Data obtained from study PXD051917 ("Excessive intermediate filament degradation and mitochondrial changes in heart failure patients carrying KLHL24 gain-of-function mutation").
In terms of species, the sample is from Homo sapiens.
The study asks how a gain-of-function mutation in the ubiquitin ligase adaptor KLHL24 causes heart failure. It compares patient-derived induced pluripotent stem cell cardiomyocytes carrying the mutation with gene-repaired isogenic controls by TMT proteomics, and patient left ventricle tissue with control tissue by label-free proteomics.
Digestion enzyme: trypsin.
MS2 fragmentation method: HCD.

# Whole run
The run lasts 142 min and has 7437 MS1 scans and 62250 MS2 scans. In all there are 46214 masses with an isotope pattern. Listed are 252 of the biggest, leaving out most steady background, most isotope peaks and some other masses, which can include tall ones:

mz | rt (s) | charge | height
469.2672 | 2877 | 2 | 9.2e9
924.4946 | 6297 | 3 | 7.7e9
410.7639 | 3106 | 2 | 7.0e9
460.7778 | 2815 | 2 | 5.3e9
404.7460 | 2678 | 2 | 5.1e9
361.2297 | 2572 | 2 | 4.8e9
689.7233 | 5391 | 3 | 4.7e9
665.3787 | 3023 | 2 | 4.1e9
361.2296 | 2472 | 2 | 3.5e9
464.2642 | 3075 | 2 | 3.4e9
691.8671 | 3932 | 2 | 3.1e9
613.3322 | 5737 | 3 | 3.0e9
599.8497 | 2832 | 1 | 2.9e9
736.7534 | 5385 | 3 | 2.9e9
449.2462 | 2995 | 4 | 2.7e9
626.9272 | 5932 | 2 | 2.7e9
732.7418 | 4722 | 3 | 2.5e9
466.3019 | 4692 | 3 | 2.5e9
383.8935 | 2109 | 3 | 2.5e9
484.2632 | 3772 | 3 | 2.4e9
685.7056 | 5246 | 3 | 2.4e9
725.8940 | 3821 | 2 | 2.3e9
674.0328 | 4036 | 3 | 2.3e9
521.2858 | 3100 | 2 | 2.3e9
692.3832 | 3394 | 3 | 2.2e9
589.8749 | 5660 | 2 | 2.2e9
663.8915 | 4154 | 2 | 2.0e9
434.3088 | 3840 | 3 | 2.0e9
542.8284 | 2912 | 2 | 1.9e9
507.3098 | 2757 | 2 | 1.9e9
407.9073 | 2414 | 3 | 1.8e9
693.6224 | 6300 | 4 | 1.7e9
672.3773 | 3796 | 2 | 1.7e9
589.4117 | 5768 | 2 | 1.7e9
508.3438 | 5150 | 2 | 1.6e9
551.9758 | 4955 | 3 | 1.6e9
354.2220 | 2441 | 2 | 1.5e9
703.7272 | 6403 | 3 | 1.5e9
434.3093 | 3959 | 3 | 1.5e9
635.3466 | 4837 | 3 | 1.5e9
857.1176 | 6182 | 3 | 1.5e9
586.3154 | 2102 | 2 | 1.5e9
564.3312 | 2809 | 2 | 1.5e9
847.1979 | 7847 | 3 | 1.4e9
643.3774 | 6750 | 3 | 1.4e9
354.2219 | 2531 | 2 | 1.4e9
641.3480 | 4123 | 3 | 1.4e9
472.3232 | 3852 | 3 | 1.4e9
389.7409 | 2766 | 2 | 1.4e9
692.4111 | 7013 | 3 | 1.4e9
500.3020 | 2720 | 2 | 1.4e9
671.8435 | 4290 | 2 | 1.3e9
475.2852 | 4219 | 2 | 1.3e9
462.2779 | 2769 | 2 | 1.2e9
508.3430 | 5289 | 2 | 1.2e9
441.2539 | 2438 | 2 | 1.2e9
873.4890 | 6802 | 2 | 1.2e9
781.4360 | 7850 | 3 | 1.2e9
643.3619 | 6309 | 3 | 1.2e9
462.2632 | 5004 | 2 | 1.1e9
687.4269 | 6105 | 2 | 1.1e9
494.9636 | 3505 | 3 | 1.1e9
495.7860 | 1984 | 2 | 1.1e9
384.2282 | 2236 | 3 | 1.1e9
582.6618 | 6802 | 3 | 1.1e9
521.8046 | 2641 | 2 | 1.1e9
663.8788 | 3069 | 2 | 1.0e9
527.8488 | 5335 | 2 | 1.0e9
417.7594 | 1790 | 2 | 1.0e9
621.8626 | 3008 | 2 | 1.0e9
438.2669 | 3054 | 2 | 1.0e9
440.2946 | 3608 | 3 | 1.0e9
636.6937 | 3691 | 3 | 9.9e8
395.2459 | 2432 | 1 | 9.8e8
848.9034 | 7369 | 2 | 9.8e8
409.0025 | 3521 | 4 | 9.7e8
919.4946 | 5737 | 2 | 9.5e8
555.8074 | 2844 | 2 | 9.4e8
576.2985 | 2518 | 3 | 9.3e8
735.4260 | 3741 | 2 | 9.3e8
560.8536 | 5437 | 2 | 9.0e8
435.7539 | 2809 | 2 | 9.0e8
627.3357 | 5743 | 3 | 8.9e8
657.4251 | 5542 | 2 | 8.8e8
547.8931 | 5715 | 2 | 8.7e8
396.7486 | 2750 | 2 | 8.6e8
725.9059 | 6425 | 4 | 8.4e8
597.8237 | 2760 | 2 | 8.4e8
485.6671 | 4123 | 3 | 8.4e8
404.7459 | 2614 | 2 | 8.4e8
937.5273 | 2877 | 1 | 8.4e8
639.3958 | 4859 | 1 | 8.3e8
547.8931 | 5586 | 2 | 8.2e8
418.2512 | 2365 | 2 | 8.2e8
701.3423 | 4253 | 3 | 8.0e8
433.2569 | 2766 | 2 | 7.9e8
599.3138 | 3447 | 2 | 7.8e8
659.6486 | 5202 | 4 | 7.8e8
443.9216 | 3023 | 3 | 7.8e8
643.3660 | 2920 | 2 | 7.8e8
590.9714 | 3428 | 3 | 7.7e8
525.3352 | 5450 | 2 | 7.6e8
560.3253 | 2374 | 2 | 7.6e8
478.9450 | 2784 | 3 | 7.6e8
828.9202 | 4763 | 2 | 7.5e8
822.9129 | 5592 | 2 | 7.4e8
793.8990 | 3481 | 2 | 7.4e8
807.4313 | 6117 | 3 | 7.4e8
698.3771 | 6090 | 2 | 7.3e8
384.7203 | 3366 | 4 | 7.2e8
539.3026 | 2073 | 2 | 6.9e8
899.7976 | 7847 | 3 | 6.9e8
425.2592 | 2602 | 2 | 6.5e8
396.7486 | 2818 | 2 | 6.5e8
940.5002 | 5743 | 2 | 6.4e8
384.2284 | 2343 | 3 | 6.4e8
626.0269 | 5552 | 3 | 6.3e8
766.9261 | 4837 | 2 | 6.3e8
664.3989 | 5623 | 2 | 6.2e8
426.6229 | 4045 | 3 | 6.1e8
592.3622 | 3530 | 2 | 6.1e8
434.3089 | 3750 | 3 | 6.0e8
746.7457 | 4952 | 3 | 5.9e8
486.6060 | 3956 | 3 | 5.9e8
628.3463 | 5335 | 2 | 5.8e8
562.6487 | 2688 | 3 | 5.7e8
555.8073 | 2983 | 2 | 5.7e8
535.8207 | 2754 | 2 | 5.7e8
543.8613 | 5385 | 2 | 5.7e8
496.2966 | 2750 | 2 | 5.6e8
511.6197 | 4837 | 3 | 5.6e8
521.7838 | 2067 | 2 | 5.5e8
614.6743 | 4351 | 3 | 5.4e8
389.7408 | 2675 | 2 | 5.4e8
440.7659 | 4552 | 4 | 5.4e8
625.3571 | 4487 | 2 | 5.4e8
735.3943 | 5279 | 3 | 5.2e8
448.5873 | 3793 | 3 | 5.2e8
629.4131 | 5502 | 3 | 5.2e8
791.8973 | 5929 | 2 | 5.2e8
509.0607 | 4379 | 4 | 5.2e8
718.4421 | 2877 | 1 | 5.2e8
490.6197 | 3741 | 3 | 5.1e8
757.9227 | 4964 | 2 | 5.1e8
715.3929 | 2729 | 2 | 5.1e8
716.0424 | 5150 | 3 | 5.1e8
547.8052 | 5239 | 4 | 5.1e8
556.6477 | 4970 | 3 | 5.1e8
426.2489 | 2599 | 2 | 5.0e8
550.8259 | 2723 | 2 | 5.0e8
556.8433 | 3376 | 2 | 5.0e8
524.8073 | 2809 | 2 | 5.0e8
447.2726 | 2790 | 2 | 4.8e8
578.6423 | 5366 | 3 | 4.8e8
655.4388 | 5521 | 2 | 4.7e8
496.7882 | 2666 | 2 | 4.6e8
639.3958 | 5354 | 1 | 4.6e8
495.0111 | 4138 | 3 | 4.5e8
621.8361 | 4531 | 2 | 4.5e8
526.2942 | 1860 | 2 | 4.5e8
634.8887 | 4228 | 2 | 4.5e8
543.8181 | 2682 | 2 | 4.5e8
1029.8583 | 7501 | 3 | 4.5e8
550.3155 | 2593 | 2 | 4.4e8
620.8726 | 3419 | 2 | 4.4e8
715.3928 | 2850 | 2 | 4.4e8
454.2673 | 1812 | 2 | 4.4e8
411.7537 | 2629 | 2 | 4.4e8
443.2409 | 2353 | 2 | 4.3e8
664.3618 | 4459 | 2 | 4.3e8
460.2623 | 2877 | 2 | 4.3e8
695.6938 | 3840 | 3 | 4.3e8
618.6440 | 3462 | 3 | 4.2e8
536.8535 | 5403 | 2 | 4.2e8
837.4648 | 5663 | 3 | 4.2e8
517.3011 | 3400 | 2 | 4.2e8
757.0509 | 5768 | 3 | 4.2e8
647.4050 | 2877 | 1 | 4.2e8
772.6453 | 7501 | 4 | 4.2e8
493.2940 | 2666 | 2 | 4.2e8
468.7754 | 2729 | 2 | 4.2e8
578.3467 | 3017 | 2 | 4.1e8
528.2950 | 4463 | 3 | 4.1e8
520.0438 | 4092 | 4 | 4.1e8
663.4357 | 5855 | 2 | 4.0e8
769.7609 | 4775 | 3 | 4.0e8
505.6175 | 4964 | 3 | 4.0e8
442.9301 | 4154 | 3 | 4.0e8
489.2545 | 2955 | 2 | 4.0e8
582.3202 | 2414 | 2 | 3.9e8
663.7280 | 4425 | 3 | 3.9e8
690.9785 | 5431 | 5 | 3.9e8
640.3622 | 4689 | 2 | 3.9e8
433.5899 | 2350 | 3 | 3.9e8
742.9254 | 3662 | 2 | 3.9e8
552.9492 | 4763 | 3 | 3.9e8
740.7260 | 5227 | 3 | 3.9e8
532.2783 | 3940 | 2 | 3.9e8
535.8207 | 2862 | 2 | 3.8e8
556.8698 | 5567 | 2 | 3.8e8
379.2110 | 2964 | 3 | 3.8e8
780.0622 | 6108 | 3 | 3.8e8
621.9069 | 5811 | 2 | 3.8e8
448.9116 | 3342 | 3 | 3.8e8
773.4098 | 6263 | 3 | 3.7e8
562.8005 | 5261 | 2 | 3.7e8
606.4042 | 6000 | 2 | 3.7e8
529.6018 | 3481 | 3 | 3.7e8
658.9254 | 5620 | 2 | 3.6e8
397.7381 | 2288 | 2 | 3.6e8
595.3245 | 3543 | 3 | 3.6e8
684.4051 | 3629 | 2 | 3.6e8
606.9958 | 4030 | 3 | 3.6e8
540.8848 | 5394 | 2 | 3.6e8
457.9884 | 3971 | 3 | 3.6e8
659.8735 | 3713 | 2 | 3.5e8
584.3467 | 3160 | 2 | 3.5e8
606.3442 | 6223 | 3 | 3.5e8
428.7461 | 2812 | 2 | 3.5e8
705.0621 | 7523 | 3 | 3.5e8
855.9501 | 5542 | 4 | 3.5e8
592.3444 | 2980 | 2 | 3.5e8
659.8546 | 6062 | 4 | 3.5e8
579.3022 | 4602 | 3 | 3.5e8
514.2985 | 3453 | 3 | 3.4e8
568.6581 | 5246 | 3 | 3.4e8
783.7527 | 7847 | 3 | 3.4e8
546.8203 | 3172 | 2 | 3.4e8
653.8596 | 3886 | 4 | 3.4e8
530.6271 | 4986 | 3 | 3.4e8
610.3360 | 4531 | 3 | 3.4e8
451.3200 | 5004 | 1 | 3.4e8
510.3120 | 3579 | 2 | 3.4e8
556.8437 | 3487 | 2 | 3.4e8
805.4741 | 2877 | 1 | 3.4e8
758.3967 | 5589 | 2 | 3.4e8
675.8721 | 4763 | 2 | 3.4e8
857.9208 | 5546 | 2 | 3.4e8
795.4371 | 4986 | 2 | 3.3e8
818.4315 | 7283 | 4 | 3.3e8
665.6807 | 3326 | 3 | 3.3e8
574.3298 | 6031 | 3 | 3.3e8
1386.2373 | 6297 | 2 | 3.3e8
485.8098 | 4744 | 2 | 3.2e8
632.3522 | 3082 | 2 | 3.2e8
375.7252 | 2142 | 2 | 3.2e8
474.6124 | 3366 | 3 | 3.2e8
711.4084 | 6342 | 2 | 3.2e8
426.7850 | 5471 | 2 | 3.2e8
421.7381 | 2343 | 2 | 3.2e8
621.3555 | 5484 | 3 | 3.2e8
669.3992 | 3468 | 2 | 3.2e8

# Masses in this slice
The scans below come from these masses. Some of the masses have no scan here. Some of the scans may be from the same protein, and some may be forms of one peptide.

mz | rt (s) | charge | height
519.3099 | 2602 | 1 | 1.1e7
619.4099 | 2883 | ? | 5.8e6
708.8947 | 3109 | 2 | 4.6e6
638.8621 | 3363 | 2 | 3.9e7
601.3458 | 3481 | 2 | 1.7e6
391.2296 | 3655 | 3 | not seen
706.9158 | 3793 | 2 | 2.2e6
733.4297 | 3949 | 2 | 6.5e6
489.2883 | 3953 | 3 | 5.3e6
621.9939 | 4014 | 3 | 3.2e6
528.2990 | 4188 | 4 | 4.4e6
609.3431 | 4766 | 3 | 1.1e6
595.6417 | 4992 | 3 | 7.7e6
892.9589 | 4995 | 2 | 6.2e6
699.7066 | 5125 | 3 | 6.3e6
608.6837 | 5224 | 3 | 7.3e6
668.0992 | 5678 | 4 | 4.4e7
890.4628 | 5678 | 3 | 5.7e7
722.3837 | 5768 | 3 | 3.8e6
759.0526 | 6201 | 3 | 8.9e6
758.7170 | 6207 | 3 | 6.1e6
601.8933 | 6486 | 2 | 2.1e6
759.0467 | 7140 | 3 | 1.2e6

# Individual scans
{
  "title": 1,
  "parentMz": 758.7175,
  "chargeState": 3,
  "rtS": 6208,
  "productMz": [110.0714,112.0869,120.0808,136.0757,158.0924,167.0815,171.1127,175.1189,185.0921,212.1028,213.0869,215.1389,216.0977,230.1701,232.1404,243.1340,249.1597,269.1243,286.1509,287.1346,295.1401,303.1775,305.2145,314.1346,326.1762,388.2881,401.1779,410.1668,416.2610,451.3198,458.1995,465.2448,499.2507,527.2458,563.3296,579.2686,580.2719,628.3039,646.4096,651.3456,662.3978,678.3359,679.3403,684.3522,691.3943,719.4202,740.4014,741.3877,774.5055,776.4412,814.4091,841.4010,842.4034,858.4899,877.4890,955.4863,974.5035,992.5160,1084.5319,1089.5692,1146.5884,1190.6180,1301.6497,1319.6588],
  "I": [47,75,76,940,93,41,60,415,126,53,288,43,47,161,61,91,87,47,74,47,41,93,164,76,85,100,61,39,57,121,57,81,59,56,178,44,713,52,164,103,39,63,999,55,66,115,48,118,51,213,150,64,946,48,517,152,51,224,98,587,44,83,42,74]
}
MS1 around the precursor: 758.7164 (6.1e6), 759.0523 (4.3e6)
Matches:
* [TMTpro]-C[Carbamidomethyl]DVYIETPDTGGVFIAGR	99%
Protein: Galactocerebrosidase (GALC, P54803)
Assigned peaks:
- y1, 175.1189
- y2, 232.1404
- y3, 303.1775
- y4, 416.2610
- y5, 563.3296
- y6, 662.3978
- y7, 719.4202
- y8, 776.4412
- y9, 877.4890
- y10, 992.5160
- y11, 1089.5692
- y12, 1190.6180
- y13, 1319.6588
- b1, 465.2448
- b2, 580.2719
- b3, 679.3403
- b4, 842.4034
- b5, 955.4863
- b6, 1084.5319
- y1-NH3, 158.0924
- y3-NH3, 286.1509
- y10-H2O, 974.5035
- y13-H2O, 1301.6497
- a3, 651.3456
- a4, 814.4091
- int PD-CO, 185.0921
- int PD, 213.0869
- int IE-CO, 215.1389
- int TGG, 216.0977
- int IE, 243.1340
- int TPD, 314.1346
- int PDTGGV, 527.2458
- R-NH3 immonium, 112.0869
- F immonium, 120.0808
- Y immonium, 136.0757
- intact tag, 305.2145

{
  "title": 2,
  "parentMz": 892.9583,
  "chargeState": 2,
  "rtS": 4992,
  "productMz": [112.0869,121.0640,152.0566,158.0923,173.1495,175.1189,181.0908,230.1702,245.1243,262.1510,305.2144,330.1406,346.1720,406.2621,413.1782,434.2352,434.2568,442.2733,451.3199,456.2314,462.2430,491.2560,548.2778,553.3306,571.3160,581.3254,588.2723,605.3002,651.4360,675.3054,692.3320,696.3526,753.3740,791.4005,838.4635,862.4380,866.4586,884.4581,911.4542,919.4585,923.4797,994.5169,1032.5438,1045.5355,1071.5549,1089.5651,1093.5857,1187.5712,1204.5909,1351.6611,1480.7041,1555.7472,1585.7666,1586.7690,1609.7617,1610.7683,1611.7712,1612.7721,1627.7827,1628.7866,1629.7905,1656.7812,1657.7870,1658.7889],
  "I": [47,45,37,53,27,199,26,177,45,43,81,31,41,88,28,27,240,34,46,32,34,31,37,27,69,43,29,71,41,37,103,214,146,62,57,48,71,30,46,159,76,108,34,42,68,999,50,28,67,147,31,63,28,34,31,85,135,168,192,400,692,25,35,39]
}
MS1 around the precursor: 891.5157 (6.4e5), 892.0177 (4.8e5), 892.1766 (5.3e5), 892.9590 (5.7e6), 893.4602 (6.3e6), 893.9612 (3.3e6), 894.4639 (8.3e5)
Matches:
* [TMTpro]-EFDGIGAVSGGGATSR	99%
Protein: Galactocerebrosidase (GALC, P54803)
Assigned peaks:
- y1, 175.1189
- y2, 262.1510
- y4, 434.2352
- y5, 491.2560
- y6, 548.2778
- y7, 605.3002
- y8, 692.3320
- y9, 791.4005
- y10, 862.4380
- y11, 919.4585
- y12, 1032.5438
- y13, 1089.5651
- y14, 1204.5909
- b1, 434.2568
- b2, 581.3254
- b3, 696.3526
- b4, 753.3740
- b5, 866.4586
- b6, 923.4797
- b7, 994.5169
- b8, 1093.5857
- y1-NH3, 158.0923
- y2-NH3, 245.1243
- y3-NH3, 346.1720
- y7-NH3, 588.2723
- y8-NH3, 675.3054
- y13-H2O, 1071.5549
- y14-NH3, 1187.5712
- a1, 406.2621
- a2, 553.3306
- a5, 838.4635
- R-NH3 immonium, 112.0869
- intact tag, 305.2144

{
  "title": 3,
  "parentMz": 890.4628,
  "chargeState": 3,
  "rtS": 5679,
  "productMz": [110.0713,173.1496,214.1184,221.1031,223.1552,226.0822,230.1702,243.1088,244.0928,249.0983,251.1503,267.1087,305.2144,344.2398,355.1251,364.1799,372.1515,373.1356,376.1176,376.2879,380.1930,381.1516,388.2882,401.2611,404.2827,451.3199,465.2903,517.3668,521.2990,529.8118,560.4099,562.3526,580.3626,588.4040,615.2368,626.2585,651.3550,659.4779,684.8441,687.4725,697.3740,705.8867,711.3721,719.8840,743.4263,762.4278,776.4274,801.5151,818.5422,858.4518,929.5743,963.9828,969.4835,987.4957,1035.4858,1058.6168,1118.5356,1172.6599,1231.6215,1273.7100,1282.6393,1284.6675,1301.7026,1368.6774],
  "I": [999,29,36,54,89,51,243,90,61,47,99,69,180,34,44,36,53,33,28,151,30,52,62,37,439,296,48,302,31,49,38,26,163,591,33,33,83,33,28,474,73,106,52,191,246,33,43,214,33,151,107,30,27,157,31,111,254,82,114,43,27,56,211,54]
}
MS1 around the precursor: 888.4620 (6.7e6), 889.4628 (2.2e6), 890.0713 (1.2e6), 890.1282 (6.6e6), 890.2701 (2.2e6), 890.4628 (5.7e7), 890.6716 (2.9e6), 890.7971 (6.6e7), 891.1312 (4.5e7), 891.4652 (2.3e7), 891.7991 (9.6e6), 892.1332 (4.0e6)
Matches:
* [TMTpro]-VLAVNQENEHLMEDYEK[TMTpro]	99%
Protein: Alpha-actinin-4 (ACTN4, O43707)
Assigned peaks:
- y1, 451.3199
- y2, 580.3626
- y3, 743.4263
- y4, 858.4518
- y5, 987.4957
- y6, 1118.5356
- y7, 1231.6215
- y8, 1368.6774
- y8^2+, 684.8441
- b1, 404.2827
- b2, 517.3668
- b3, 588.4040
- b4, 687.4725
- b5, 801.5151
- b6, 929.5743
- b7, 1058.6168
- b8, 1172.6599
- b9, 1301.7026
- b10^2+, 719.8840
- b11^2+, 776.4274
- b14^2+, 963.9828
- y2-H2O, 562.3526
- y5-H2O, 969.4835
- b9-NH3, 1284.6675
- b10-NH3^2+, 711.3721
- a1, 376.2879
- a3, 560.4099
- a4, 659.4779
- a9, 1273.7100
- int VN, 214.1184
- int HL-CO, 223.1552
- int EN-H2O, 226.0822
- int NQ, 243.1088
- int EN, 244.0928
- int EH-H2O, 249.0983
- int HL, 251.1503
- int EH, 267.1087
- int ENE-H2O, 355.1251
- int NQE, 372.1515
- int ENE, 373.1356
- int MED, 376.1176
- int EHL, 380.1930
- int NEH, 381.1516
- H immonium, 110.0713
- intact tag, 305.2144

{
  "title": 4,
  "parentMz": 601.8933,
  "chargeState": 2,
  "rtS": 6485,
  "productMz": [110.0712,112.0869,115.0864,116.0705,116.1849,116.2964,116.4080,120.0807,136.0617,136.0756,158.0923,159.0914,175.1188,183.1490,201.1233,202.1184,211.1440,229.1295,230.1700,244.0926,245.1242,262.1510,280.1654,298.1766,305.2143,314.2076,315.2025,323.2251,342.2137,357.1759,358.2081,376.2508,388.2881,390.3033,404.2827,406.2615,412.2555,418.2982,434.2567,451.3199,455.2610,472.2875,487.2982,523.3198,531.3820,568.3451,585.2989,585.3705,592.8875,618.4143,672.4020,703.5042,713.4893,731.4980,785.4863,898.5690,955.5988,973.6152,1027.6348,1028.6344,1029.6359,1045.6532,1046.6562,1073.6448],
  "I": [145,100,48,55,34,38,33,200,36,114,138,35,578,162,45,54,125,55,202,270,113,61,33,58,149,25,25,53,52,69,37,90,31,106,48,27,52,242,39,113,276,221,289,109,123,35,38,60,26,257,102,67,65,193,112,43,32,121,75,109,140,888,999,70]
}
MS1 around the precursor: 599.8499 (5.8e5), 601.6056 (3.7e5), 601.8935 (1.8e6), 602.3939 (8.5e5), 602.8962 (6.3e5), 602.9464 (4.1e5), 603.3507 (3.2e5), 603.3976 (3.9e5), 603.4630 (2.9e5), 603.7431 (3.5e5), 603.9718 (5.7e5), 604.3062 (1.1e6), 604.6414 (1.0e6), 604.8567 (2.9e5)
Matches:
* [TMTpro]-LISLPLSR	99%
Protein: Chromatin accessibility complex protein 1 (CHRAC1, Q9NRG0)
Assigned peaks:
- y1, 175.1188
- y2, 262.1510
- y4, 472.2875
- y5, 585.3705
- y6, 672.4020
- y7, 785.4863
- b1, 418.2982
- b2, 531.3820
- b3, 618.4143
- b4, 731.4980
- y1-NH3, 158.0923
- y2-NH3, 245.1242
- y3-NH3, 358.2081
- y4-NH3, 455.2610
- y5-NH3, 568.3451
- b4-H2O, 713.4893
- a1, 390.3033
- a4, 703.5042
- prec-H2O^2+, 592.8875
- int SLP-H2O, 280.1654
- int SLP, 298.1766
- int ISL, 314.2076
- R-NH3 immonium, 112.0869
- intact tag, 305.2143

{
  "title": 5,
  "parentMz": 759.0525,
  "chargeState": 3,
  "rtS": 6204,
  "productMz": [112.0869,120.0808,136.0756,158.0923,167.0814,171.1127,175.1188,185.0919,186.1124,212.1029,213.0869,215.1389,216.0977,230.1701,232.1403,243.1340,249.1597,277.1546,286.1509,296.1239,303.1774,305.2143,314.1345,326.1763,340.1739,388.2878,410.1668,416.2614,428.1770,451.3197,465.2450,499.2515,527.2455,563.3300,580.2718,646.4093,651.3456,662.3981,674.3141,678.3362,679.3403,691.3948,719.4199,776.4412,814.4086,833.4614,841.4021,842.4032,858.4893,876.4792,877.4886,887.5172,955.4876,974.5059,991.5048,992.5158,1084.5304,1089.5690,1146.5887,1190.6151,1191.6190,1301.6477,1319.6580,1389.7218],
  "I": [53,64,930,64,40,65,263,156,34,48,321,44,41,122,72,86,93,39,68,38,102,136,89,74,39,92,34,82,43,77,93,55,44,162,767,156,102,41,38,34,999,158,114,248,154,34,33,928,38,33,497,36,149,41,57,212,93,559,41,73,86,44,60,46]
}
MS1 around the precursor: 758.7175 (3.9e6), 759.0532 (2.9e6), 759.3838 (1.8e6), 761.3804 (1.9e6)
Matches:
* [TMTpro]-C[Carbamidomethyl]DVYIETPDTGGVFIAGR selected as M+1	99%
Protein: Galactocerebrosidase (GALC, P54803)
Assigned peaks:
- y1, 175.1188
- y2, 232.1403
- y3, 303.1774
- y4, 416.2614
- y5, 563.3300
- y6, 662.3981
- y7, 719.4199
- y8, 776.4412
- y9, 877.4886
- y10, 992.5158
- y11, 1089.5690
- y12, 1190.6151
- y13, 1319.6580
- b1, 465.2450
- b2, 580.2718
- b3, 679.3403
- b4, 842.4032
- b5, 955.4876
- b6, 1084.5304
- y1-NH3, 158.0923
- y3-NH3, 286.1509
- y10-H2O, 974.5059
- y13-H2O, 1301.6477
- a3, 651.3456
- a4, 814.4086
- int PD-CO, 185.0919
- int PD, 213.0869
- int IE-CO, 215.1389
- int TGG, 216.0977
- int IE, 243.1340
- int YI-CO, 249.1597
- int YI, 277.1546
- int TPD-H2O, 296.1239
- int TPD, 314.1345
- int PDTGG, 428.1770
- int PDTGGV, 527.2455
- R-NH3 immonium, 112.0869
- F immonium, 120.0808
- Y immonium, 136.0756
- intact tag, 305.2143
- y12 isotope, 1191.6190

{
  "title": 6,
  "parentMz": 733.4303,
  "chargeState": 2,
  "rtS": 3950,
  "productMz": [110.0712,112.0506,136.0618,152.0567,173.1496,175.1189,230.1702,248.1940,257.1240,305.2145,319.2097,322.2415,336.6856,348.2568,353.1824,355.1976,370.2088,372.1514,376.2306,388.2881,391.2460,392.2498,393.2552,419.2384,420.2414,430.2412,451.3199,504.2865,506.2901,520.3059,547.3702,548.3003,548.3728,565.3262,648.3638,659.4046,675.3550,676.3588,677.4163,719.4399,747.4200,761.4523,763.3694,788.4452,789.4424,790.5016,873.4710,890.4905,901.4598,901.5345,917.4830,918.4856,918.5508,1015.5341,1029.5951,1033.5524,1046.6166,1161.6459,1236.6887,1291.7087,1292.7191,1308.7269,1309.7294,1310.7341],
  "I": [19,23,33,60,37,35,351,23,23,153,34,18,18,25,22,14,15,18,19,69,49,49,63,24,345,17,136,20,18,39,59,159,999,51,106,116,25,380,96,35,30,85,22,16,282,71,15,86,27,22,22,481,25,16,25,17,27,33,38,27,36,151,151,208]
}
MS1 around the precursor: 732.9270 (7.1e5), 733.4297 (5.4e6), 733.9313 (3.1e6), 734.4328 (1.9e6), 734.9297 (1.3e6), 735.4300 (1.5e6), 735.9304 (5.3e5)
Matches:
* [TMTpro]-DQQLEPK[TMTpro]	99%
Protein: Stromal membrane-associated protein 1 (SMAP1, Q8IYB5)
Assigned peaks:
- y1, 451.3199
- y2, 548.3728
- y3, 677.4163
- y4, 790.5016
- y5, 918.5508
- y6, 1046.6166
- b1, 420.2414
- b2, 548.3003
- b3, 676.3588
- b4, 789.4424
- b5, 918.4856
- b6, 1015.5341
- y3-H2O, 659.4046
- y5-NH3, 901.5345
- y6-NH3, 1029.5951
- b5-NH3, 901.4598
- a1, 392.2498
- a2, 520.3059
- a3, 648.3638
- a4, 761.4523
- a5, 890.4905
- int QQ, 257.1240
- int QQL, 370.2088
- intact tag, 305.2145

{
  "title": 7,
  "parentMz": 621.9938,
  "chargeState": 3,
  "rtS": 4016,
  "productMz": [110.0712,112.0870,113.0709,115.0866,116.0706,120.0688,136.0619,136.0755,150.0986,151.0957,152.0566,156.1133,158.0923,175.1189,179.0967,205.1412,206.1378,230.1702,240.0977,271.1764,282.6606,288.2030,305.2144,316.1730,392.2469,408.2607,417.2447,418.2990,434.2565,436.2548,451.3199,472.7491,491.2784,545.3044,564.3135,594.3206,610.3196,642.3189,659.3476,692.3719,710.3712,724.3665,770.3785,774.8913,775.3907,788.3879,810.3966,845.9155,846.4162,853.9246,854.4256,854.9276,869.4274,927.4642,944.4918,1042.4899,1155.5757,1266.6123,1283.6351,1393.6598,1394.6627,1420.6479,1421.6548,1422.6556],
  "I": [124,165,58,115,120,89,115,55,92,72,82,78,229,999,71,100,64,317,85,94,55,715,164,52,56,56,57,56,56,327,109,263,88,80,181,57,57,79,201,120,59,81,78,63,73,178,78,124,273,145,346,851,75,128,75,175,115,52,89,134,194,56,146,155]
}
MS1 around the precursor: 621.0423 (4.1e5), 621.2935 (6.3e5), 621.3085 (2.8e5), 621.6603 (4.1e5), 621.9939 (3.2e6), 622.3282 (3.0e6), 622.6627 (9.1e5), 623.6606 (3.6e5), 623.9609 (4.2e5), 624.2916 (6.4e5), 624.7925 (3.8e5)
Matches:
* [TMTpro]-MQQLDRENQELR	99%
Protein: FYVE and coiled-coil domain-containing protein 1 (FYCO1, Q9BQS8)
Assigned peaks:
- y1, 175.1189
- y2, 288.2030
- y3, 417.2447
- y4, 545.3044
- y5, 659.3476
- y6, 788.3879
- y7, 944.4918
- y7^2+, 472.7491
- b1, 436.2548
- b2, 564.3135
- b3, 692.3719
- b9^2+, 724.3665
- y1-NH3, 158.0923
- y2-NH3, 271.1764
- y5-NH3, 642.3189
- y6-H2O, 770.3785
- y7-NH3, 927.4642
- y8-NH3, 1042.4899
- y9-NH3, 1155.5757
- y10-NH3, 1283.6351
- a1, 408.2607
- R-NH3 immonium, 112.0870
- intact tag, 305.2144

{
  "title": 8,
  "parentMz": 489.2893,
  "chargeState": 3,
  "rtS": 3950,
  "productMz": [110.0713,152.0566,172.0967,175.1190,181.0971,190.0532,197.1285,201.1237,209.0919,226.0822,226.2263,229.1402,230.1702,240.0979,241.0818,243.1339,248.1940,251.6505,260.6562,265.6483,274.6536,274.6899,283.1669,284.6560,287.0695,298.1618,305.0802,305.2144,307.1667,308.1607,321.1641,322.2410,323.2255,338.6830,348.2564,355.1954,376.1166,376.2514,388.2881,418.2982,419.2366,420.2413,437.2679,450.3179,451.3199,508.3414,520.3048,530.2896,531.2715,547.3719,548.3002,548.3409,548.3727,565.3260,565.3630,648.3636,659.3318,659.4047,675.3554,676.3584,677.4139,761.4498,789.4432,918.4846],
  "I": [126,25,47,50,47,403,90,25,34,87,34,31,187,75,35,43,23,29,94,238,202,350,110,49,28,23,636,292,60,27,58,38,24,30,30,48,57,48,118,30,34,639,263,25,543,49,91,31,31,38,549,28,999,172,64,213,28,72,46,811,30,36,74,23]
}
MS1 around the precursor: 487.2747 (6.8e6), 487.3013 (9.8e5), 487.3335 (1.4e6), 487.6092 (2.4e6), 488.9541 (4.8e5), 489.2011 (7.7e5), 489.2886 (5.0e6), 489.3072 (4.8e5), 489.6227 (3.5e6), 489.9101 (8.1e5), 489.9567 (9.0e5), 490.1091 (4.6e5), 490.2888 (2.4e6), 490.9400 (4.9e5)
The same neutral mass as scan 6, at another charge and at about the same time. Shared peaks include scan 6's b1, b2, b3, b4, b5, y1, y2 and y3.
Matches:
* [TMTpro]-DQQLEPK[TMTpro]	99%
Protein: Stromal membrane-associated protein 1 (SMAP1, Q8IYB5)
Assigned peaks:
- y1, 451.3199
- y2, 548.3727
- y2^2+, 274.6899
- y3, 677.4139
- b1, 420.2413
- b2, 548.3002
- b3, 676.3584
- b4, 789.4432
- b5, 918.4846
- y3-H2O, 659.4047
- b2-H2O, 530.2896
- b2-NH3, 531.2715
- b3-NH3, 659.3318
- a2, 520.3048
- a3, 648.3636
- a4, 761.4498
- int LE, 243.1339
- intact tag, 305.2144

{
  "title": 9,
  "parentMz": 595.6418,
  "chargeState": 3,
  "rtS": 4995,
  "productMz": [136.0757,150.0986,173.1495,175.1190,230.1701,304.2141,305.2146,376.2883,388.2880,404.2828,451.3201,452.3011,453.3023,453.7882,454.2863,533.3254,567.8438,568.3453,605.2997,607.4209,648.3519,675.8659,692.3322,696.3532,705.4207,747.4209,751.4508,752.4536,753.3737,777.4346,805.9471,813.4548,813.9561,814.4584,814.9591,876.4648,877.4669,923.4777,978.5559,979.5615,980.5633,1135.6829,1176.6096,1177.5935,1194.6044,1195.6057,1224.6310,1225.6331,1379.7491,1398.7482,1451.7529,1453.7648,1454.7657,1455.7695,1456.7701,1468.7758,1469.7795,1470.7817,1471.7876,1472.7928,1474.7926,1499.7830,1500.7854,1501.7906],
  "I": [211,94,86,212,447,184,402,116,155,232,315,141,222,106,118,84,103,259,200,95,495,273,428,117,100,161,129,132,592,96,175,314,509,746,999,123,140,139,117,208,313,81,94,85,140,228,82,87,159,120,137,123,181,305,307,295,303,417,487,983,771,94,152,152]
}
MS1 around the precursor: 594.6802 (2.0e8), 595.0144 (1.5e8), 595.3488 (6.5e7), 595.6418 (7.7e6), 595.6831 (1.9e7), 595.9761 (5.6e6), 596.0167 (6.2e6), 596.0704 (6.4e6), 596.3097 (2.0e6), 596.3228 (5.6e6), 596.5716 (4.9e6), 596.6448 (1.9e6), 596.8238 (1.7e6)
Same neutral mass as scan 2, at another charge and at about the same time. Shared peaks include that scan's b3, b4, b6, y1, y7 and y8.
Matches:
* [TMTpro]-EFDGIGAVSGGGATSR	90%
Protein: Galactocerebrosidase (GALC, P54803)
Assigned peaks:
- y1, 175.1190
- y7, 605.2997
- y8, 692.3322
- b3, 696.3532
- b4, 753.3737
- b6, 923.4777
- intact tag, 305.2146

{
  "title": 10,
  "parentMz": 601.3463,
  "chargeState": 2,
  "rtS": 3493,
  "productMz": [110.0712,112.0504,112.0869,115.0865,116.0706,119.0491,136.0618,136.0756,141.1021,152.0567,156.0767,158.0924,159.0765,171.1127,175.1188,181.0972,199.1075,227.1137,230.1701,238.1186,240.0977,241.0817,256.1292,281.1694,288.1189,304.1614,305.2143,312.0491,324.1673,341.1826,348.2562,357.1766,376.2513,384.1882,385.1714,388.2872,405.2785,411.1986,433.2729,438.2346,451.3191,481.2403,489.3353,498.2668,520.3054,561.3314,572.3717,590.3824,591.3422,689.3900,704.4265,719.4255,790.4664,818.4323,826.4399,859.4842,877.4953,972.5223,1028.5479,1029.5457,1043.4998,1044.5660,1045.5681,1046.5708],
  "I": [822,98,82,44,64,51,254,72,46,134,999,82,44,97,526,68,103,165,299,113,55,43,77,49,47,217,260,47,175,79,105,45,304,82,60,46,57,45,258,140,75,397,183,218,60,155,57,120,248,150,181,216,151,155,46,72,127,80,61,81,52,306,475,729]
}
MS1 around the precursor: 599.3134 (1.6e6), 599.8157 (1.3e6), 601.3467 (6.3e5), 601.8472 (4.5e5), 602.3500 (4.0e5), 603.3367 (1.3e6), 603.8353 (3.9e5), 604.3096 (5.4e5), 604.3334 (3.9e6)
Matches:
* [TMTpro]-ASGALPPER	99%
Protein: Solute carrier family 12 member 9 (SLC12A9, Q9BXP2)
Assigned peaks:
- y1, 175.1188
- y2, 304.1614
- y4, 498.2668
- y8, 826.4399
- b1, 376.2513
- b3, 520.3054
- b4, 591.3422
- b5, 704.4265
- y1-NH3, 158.0924
- y3-NH3, 384.1882
- y4-NH3, 481.2403
- a1, 348.2562
- R-NH3 immonium, 112.0869
- intact tag, 305.2143

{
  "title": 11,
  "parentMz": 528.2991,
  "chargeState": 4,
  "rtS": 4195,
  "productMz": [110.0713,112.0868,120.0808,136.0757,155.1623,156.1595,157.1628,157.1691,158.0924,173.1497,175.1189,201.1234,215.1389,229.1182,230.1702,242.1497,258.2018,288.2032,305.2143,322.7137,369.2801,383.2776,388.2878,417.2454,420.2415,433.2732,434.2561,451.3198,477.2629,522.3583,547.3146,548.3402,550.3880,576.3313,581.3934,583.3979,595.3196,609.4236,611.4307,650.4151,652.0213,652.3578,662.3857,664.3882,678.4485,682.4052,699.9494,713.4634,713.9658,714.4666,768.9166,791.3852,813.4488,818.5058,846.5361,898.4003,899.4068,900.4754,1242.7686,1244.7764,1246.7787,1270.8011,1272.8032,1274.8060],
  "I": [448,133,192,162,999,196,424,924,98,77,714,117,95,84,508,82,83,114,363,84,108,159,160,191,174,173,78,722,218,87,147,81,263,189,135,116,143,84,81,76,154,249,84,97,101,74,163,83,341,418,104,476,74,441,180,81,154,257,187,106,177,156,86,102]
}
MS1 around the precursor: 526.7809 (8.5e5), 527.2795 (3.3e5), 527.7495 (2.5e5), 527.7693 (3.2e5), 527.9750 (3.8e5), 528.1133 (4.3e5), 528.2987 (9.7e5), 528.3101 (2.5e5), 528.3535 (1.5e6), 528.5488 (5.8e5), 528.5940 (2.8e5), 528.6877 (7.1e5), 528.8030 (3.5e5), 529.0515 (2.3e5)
Matches:
* [TMTpro]-DK[TMTpro]EGAALREDLER	90%
Protein: FYVE and coiled-coil domain-containing protein 1 (FYCO1, Q9BQS8)
Assigned peaks:
- y1, 175.1189
- y3, 417.2454
- b1, 420.2415
- y1-NH3, 158.0924
- R-NH3 immonium, 112.0868
- intact tag, 305.2143

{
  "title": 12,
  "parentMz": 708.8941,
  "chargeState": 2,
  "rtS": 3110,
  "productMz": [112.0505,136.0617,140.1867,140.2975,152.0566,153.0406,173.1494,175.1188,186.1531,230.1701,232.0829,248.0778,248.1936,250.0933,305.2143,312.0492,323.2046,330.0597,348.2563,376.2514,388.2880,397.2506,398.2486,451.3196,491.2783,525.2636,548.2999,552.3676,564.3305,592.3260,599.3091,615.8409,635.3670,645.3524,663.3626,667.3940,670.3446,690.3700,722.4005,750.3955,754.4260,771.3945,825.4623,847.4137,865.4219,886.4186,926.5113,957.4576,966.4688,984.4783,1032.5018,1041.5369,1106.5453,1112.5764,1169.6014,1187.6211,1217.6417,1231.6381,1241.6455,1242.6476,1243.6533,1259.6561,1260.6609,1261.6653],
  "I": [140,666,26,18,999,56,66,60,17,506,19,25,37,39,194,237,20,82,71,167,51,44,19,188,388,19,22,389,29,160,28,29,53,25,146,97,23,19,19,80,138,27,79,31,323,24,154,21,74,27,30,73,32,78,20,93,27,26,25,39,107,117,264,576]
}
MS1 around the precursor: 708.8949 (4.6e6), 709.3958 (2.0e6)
Matches:
* [TMTpro]-ADTASDTK[TMTpro]	99%
Protein: FYVE and coiled-coil domain-containing protein 1 (FYCO1, Q9BQS8)
Assigned peaks:
- y1, 451.3196
- y2, 552.3676
- y3, 667.3940
- y4, 754.4260
- y5, 825.4623
- y6, 926.5113
- y7, 1041.5369
- b1, 376.2514
- b2, 491.2783
- b3, 592.3260
- b4, 663.3626
- b5, 750.3955
- b6, 865.4219
- b7, 966.4688
- b4-H2O, 645.3524
- b6-H2O, 847.4137
- a1, 348.2563
- a3, 564.3305
- a4, 635.3670
- a5, 722.4005
- intact tag, 305.2143

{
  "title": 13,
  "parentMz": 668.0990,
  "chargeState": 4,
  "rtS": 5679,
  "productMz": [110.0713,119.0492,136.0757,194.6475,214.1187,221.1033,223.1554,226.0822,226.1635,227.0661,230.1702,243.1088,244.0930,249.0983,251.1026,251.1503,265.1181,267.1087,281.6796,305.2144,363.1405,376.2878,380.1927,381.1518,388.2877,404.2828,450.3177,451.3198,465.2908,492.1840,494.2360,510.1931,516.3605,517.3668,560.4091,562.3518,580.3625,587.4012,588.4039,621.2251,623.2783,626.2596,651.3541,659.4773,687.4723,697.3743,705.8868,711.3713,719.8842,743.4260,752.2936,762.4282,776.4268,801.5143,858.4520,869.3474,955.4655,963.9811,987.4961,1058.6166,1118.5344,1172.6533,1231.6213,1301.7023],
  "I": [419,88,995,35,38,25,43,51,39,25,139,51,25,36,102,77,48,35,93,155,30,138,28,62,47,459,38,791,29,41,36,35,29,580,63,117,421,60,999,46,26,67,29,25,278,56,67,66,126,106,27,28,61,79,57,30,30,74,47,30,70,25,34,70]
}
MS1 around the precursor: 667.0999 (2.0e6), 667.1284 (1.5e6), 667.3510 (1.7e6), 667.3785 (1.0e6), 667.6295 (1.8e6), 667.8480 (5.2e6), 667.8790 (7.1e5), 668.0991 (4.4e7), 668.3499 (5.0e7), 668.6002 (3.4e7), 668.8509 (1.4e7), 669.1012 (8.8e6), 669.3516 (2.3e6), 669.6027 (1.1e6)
The same neutral mass as scan 3, at another charge and at about the same time. Shared peaks include that scan's b14^2+, y1, y2, y3, y4, y5, y6 and y7.
Matches:
* [TMTpro]-VLAVNQENEHLMEDYEK[TMTpro]	99%
Protein: Alpha-actinin-4 (ACTN4, O43707)
Assigned peaks:
- y1, 451.3198
- y1^2+, 226.1635
- y2, 580.3625
- y3, 743.4260
- y4, 858.4520
- y5, 987.4961
- y6, 1118.5344
- y7, 1231.6213
- b1, 404.2828
- b2, 517.3668
- b3, 588.4039
- b4, 687.4723
- b5, 801.5143
- b7, 1058.6166
- b8, 1172.6533
- b9, 1301.7023
- b10^2+, 719.8842
- b11^2+, 776.4268
- b14^2+, 963.9811
- y2-H2O, 562.3518
- y2-H2O^2+, 281.6796
- b10-NH3^2+, 711.3713
- b14-NH3^2+, 955.4655
- a1, 376.2878
- a3, 560.4091
- a4, 659.4773
- int VN, 214.1187
- int HL-CO, 223.1554
- int EN-H2O, 226.0822
- int NQ, 243.1088
- int EN, 244.0930
- int EH-H2O, 249.0983
- int HL, 251.1503
- int EH, 267.1087
- int NEH-H2O, 363.1405
- int EHL, 380.1927
- int NEH, 381.1518
- int NEHL, 494.2360
- int ENEH, 510.1931
- H immonium, 110.0713
- Y immonium, 136.0757
- intact tag, 305.2144

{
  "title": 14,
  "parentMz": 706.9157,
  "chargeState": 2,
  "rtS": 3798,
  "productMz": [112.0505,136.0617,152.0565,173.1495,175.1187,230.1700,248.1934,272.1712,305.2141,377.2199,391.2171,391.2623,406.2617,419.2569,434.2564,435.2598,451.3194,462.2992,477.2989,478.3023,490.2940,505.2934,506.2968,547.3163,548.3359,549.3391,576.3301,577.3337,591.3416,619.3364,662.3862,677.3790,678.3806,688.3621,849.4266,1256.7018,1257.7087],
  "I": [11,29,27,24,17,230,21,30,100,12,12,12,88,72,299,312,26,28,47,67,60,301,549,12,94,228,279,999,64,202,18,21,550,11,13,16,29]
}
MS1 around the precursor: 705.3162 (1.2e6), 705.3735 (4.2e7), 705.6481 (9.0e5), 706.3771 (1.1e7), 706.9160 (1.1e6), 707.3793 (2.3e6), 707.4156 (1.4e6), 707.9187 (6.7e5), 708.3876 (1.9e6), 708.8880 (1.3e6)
Matches:
* [TMTpro]-TQEGELK[TMTpro]	65%
* [TMTpro]-EATAREK[TMTpro]	10%
Protein: Zinc finger MYM-type protein 4 (ZMYM4, Q5VZL5), if the peptide is right
Assigned peaks (top candidate):
- y1, 451.3194
- b1, 406.2617
- b5, 849.4266
- intact tag, 305.2141

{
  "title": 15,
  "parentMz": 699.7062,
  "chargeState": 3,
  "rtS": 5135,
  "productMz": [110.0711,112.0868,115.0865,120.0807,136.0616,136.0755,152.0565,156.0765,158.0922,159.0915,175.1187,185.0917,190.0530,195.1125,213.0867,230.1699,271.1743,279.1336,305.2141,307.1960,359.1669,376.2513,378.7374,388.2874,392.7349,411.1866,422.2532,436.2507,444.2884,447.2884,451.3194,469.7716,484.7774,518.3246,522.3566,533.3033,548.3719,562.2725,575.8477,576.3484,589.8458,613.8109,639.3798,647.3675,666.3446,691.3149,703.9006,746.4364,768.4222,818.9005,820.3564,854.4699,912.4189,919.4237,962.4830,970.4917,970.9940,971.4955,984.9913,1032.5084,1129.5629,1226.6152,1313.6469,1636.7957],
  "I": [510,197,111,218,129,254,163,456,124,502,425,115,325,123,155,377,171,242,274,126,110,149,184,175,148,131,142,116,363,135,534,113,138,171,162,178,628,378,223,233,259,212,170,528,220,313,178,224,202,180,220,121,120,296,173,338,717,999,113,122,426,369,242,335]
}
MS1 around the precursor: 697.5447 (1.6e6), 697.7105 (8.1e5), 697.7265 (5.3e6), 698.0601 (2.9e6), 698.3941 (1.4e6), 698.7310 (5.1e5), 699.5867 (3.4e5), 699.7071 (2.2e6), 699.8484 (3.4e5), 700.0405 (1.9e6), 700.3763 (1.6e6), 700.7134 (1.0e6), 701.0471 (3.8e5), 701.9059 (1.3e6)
Matches:
* [TMTpro]-RPPESPPIVEEWNSR	99%
Protein: RNA guanine-N7 methyltransferase activating subunit (RAMAC, Q9BTL3) (or a close relative)
Assigned peaks:
- y1, 175.1187
- y4, 562.2725
- y5, 691.3149
- y6, 820.3564
- y7, 919.4237
- y8, 1032.5084
- y9, 1129.5629
- y10, 1226.6152
- y10^2+, 613.8109
- y11, 1313.6469
- y14, 1636.7957
- y14^2+, 818.9005
- b4^2+, 392.7349
- b5^2+, 436.2507
- b6^2+, 484.7774
- b7^2+, 533.3033
- b8^2+, 589.8458
- b9^2+, 639.3798
- b10^2+, 703.9006
- b11^2+, 768.4222
- y1-NH3, 158.0922
- y3-NH3, 359.1669
- b2-NH3^2+, 271.1743
- b5-NH3, 854.4699
- int PPES, 411.1866
- R-NH3 immonium, 112.0868
- W immonium, 159.0915
- intact tag, 305.2141

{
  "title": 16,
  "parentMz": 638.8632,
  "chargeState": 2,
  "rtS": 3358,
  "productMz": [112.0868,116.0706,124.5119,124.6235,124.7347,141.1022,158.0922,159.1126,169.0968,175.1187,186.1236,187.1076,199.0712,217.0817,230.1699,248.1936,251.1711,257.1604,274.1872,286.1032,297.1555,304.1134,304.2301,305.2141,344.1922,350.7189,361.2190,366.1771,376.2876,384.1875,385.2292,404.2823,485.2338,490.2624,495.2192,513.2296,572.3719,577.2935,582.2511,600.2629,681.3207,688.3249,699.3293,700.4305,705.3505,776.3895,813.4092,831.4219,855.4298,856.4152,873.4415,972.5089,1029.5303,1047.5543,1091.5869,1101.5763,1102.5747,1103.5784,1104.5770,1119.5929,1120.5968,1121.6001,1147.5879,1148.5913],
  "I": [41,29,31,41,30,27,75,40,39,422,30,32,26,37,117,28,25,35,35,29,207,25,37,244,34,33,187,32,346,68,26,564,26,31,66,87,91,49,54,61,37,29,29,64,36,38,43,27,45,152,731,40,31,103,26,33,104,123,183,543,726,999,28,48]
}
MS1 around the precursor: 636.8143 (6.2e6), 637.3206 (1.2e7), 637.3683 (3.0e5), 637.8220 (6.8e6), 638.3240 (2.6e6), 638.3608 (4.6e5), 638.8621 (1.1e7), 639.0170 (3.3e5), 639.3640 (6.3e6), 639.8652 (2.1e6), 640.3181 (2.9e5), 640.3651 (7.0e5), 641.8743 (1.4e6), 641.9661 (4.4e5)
Matches:
* [TMTpro]-VPAQSESVR	99%
Protein: Vasodilator-stimulated phosphoprotein (VASP, P50552)
Assigned peaks:
- y1, 175.1187
- y2, 274.1872
- y3, 361.2190
- y4, 490.2624
- y5, 577.2935
- y6, 705.3505
- y7, 776.3895
- y8, 873.4415
- b1, 404.2823
- b3, 572.3719
- b4, 700.4305
- y1-NH3, 158.0922
- y2-NH3, 257.1604
- y3-NH3, 344.1922
- y6-NH3, 688.3249
- y8-H2O, 855.4298
- y8-NH3, 856.4152
- a1, 376.2876
- int SES-H2O, 286.1032
- int PAQ, 297.1555
- int SES, 304.1134
- int PAQS, 384.1875
- int PAQSE, 513.2296
- int PAQSES, 600.2629
- R-NH3 immonium, 112.0868
- intact tag, 305.2141

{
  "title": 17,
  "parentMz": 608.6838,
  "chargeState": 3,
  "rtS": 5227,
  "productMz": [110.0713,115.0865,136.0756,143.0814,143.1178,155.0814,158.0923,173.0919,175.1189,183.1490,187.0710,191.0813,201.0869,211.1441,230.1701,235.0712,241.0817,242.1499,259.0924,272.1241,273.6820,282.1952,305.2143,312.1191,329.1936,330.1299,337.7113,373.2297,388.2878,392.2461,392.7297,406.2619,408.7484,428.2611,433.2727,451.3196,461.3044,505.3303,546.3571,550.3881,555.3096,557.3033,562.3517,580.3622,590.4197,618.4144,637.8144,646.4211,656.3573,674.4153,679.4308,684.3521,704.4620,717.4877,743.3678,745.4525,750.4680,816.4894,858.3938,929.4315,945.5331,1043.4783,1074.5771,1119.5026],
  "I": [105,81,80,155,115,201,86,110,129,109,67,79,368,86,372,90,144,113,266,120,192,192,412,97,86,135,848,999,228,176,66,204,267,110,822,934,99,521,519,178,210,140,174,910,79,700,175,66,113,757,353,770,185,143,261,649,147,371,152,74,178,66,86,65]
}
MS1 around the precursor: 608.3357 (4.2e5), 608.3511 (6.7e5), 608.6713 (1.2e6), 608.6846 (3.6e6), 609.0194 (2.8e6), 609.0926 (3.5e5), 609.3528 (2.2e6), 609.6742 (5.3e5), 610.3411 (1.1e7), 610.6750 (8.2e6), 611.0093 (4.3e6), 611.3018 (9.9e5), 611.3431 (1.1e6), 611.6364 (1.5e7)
Matches:
* [TMTpro]-QLQAAEEAVEK[TMTpro]	99%
Protein: FYVE and coiled-coil domain-containing protein 1 (FYCO1, Q9BQS8)
Assigned peaks:
- y1, 451.3196
- y2, 580.3622
- y3, 679.4308
- y4, 750.4680
- b1, 433.2727
- b2, 546.3571
- b3, 674.4153
- b4, 745.4525
- b5, 816.4894
- b6, 945.5331
- b7, 1074.5771
- y2-H2O, 562.3517
- a3, 646.4211
- int AAE, 272.1241
- int AEE-H2O, 312.1191
- int AEE, 330.1299
- intact tag, 305.2143

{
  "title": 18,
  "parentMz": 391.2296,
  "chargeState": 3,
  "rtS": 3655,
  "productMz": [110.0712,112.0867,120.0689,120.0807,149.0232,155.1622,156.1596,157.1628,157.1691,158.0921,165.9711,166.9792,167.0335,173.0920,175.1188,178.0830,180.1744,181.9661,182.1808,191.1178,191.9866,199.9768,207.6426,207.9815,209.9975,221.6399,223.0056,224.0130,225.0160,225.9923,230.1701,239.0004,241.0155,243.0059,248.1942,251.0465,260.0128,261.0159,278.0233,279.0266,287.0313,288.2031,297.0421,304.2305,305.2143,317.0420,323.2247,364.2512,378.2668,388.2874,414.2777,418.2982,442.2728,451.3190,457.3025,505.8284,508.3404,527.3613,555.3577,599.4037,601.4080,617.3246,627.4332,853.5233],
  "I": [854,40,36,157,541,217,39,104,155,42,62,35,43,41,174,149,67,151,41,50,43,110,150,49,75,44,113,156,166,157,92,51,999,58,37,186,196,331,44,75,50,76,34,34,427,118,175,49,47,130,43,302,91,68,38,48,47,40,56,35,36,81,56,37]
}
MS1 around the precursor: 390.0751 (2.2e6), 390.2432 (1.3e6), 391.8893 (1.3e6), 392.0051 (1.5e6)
Matches:
* [TMTpro]-HLAEELR	90%
Protein: Myosin-15 (MYH15, Q9Y2K3) (or a close relative)
Assigned peaks:
- y1, 175.1188
- y2, 288.2031
- y5, 617.3246
- b1, 442.2728
- b1^2+, 221.6399
- b2, 555.3577
- y1-NH3, 158.0921
- a1, 414.2777
- a2, 527.3613
- H immonium, 110.0712
- R-NH3 immonium, 112.0867
- intact tag, 305.2143

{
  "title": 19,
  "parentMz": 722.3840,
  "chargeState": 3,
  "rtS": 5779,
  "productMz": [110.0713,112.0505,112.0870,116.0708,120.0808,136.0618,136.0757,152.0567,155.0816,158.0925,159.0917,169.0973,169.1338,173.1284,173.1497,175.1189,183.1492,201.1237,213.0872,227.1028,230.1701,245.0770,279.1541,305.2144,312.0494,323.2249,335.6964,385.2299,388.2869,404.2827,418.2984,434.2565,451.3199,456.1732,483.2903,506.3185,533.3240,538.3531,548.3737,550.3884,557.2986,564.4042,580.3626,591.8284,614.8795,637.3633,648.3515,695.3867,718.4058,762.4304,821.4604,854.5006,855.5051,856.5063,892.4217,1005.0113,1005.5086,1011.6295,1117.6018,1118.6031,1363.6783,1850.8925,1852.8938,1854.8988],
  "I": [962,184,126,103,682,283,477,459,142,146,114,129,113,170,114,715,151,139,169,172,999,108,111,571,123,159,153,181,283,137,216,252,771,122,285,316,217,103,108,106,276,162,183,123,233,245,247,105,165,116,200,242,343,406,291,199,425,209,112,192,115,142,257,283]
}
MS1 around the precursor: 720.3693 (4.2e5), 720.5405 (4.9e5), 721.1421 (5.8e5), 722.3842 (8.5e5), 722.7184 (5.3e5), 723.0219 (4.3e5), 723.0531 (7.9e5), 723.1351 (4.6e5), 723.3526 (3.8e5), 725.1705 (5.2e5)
Matches:
* [TMTpro]-EVDEDFDGK[TMTpro]LSFR	99%
Protein: EF-hand domain-containing protein D1 (EFHD1, Q9BUP0)
Assigned peaks:
- y1, 175.1189
- y6, 1011.6295
- y6^2+, 506.3185
- y8^2+, 637.3633
- b1, 434.2565
- b2, 533.3240
- b3, 648.3515
- b5, 892.4217
- y1-NH3, 158.0925
- R-NH3 immonium, 112.0870
- F immonium, 120.0808
- intact tag, 305.2144

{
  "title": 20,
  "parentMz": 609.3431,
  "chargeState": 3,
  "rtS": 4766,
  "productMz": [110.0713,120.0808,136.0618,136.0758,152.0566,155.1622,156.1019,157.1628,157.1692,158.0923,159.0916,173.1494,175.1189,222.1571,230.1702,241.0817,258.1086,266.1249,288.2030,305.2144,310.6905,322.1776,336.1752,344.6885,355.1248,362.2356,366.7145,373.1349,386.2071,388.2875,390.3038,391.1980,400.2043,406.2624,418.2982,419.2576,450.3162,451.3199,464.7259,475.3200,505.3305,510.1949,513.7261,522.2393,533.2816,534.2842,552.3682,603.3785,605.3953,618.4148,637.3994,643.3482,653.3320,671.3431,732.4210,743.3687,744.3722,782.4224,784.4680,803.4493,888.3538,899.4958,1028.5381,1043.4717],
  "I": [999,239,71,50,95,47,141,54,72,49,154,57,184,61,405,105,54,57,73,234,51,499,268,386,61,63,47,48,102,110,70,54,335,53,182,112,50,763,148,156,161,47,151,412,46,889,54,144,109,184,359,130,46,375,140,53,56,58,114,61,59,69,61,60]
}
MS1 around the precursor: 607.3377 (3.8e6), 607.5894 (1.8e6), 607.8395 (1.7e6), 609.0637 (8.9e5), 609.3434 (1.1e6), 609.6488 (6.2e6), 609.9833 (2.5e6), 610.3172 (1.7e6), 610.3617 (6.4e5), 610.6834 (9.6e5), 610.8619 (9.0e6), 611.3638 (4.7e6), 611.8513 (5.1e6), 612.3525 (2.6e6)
Matches:
* [TMTpro]-GLQEAQLDDTK[TMTpro]	90%
Protein: FYVE and coiled-coil domain-containing protein 1 (FYCO1, Q9BQS8)
Assigned peaks:
- y1, 451.3199
- y2, 552.3682
- y4, 782.4224
- b1, 362.2356
- b2, 475.3200
- b3, 603.3785
- b4, 732.4210
- intact tag, 305.2144
Further peaks fit a co-eluting peptide: [TMTpro]-NDHQEDFWK[TMTpro] (3+), giving b2 534.2842, y2 637.3994, b3 671.3431, y3 784.4680, y4 899.4958, y5 1028.5381, b6 1043.4717

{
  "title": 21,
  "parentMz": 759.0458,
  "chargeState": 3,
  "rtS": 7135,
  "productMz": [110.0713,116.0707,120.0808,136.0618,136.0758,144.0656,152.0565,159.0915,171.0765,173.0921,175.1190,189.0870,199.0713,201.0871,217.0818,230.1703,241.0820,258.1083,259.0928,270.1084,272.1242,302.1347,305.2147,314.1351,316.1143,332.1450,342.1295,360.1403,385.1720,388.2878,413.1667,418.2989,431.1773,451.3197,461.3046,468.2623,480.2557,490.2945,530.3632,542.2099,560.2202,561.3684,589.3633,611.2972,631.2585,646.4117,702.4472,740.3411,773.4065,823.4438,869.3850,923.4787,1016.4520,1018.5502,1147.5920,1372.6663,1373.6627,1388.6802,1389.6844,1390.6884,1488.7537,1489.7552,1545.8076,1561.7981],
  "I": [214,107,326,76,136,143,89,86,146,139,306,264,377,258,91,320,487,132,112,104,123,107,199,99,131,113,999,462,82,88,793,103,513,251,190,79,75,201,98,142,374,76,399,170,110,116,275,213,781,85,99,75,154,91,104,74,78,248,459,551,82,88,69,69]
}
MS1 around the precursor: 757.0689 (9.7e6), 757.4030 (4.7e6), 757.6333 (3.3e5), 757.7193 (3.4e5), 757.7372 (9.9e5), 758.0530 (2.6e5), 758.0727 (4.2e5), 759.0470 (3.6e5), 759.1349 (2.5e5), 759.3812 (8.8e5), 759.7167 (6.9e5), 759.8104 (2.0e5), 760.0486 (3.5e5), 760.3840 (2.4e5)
Matches:
* [Acetyl]-TDTAEAVPK[TMTpro]FEEMFASR	99%
Protein: RNA guanine-N7 methyltransferase activating subunit (RAMAC, Q9BTL3)
Assigned peaks:
- y1, 175.1190
- y4, 480.2557
- y5, 611.2972
- y6, 740.3411
- y7, 869.3850
- y8, 1016.4520
- y10, 1545.8076
- y10^2+, 773.4065
- b1, 144.0656
- b2, 259.0928
- b3, 360.1403
- b4, 431.1773
- b5, 560.2202
- b6, 631.2585
- b2-H2O, 241.0820
- b3-H2O, 342.1295
- b4-H2O, 413.1667
- b5-H2O, 542.2099
- a1, 116.0707
- a3, 332.1450
- int TA, 173.0921
- int DT-CO, 189.0870
- int DT-H2O, 199.0713
- int AE, 201.0871
- int DT, 217.0818
- int AEA, 272.1242
- int TAE, 302.1347
- int PK[TMTpro], 530.3632
- F immonium, 120.0808
- intact tag, 305.2147

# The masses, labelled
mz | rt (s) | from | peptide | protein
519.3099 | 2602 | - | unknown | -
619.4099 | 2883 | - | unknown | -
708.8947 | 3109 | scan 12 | [TMTpro]-ADTASDTK[TMTpro] | FYCO1
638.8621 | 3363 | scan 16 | [TMTpro]-VPAQSESVR | VASP
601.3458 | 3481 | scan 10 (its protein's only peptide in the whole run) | [TMTpro]-ASGALPPER | SLC12A9 (rests on one peptide)
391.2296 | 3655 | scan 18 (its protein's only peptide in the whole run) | [TMTpro]-HLAEELR | MYH15 (or a close relative) (rests on one peptide)
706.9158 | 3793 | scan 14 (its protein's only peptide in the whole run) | [TMTpro]-TQEGELK[TMTpro] (uncertain) | ZMYM4, if the peptide is right (rests on one peptide)
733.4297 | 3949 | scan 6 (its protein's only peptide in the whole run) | [TMTpro]-DQQLEPK[TMTpro] | SMAP1 (rests on one peptide)
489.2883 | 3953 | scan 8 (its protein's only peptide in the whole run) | [TMTpro]-DQQLEPK[TMTpro] | SMAP1 (rests on one peptide)
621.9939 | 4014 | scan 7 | [TMTpro]-MQQLDRENQELR | FYCO1
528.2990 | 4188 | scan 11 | [TMTpro]-DK[TMTpro]EGAALREDLER | FYCO1
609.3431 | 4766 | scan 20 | [TMTpro]-GLQEAQLDDTK[TMTpro] | FYCO1
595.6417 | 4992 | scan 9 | [TMTpro]-EFDGIGAVSGGGATSR | GALC
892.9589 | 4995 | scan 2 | [TMTpro]-EFDGIGAVSGGGATSR | GALC
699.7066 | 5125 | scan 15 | [TMTpro]-RPPESPPIVEEWNSR | RAMAC (or a close relative)
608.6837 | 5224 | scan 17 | [TMTpro]-QLQAAEEAVEK[TMTpro] | FYCO1
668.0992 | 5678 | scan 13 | [TMTpro]-VLAVNQENEHLMEDYEK[TMTpro] | ACTN4
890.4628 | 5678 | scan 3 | [TMTpro]-VLAVNQENEHLMEDYEK[TMTpro] | ACTN4
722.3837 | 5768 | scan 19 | [TMTpro]-EVDEDFDGK[TMTpro]LSFR | EFHD1
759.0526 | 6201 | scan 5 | [TMTpro]-C[Carbamidomethyl]DVYIETPDTGGVFIAGR selected as M+1 | GALC
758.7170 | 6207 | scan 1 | [TMTpro]-C[Carbamidomethyl]DVYIETPDTGGVFIAGR | GALC
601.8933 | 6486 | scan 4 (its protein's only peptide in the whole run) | [TMTpro]-LISLPLSR | CHRAC1 (rests on one peptide)
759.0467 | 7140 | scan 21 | [Acetyl]-TDTAEAVPK[TMTpro]FEEMFASR | RAMAC

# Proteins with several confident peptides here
- Scans 1, 2, 5 and 9: 2 peptides of Galactocerebrosidase (GALC, P54803). These scans cover residues 54-69 and 564-581 of its 685 residues.
- Scans 7, 11, 12, 17 and 20: 5 peptides of FYVE and coiled-coil domain-containing protein 1 (FYCO1, Q9BQS8). These scans cover residues 253-264, 379-386, 594-604, 1038-1048 and 1078-1090 of its 1478 residues.
- Scans 15 and 21: 2 peptides of RNA guanine-N7 methyltransferase activating subunit (RAMAC, Q9BTL3). These scans cover residues 2-18 and 32-46 of its 118 residues. 1 of the peptides could also come from a close relative.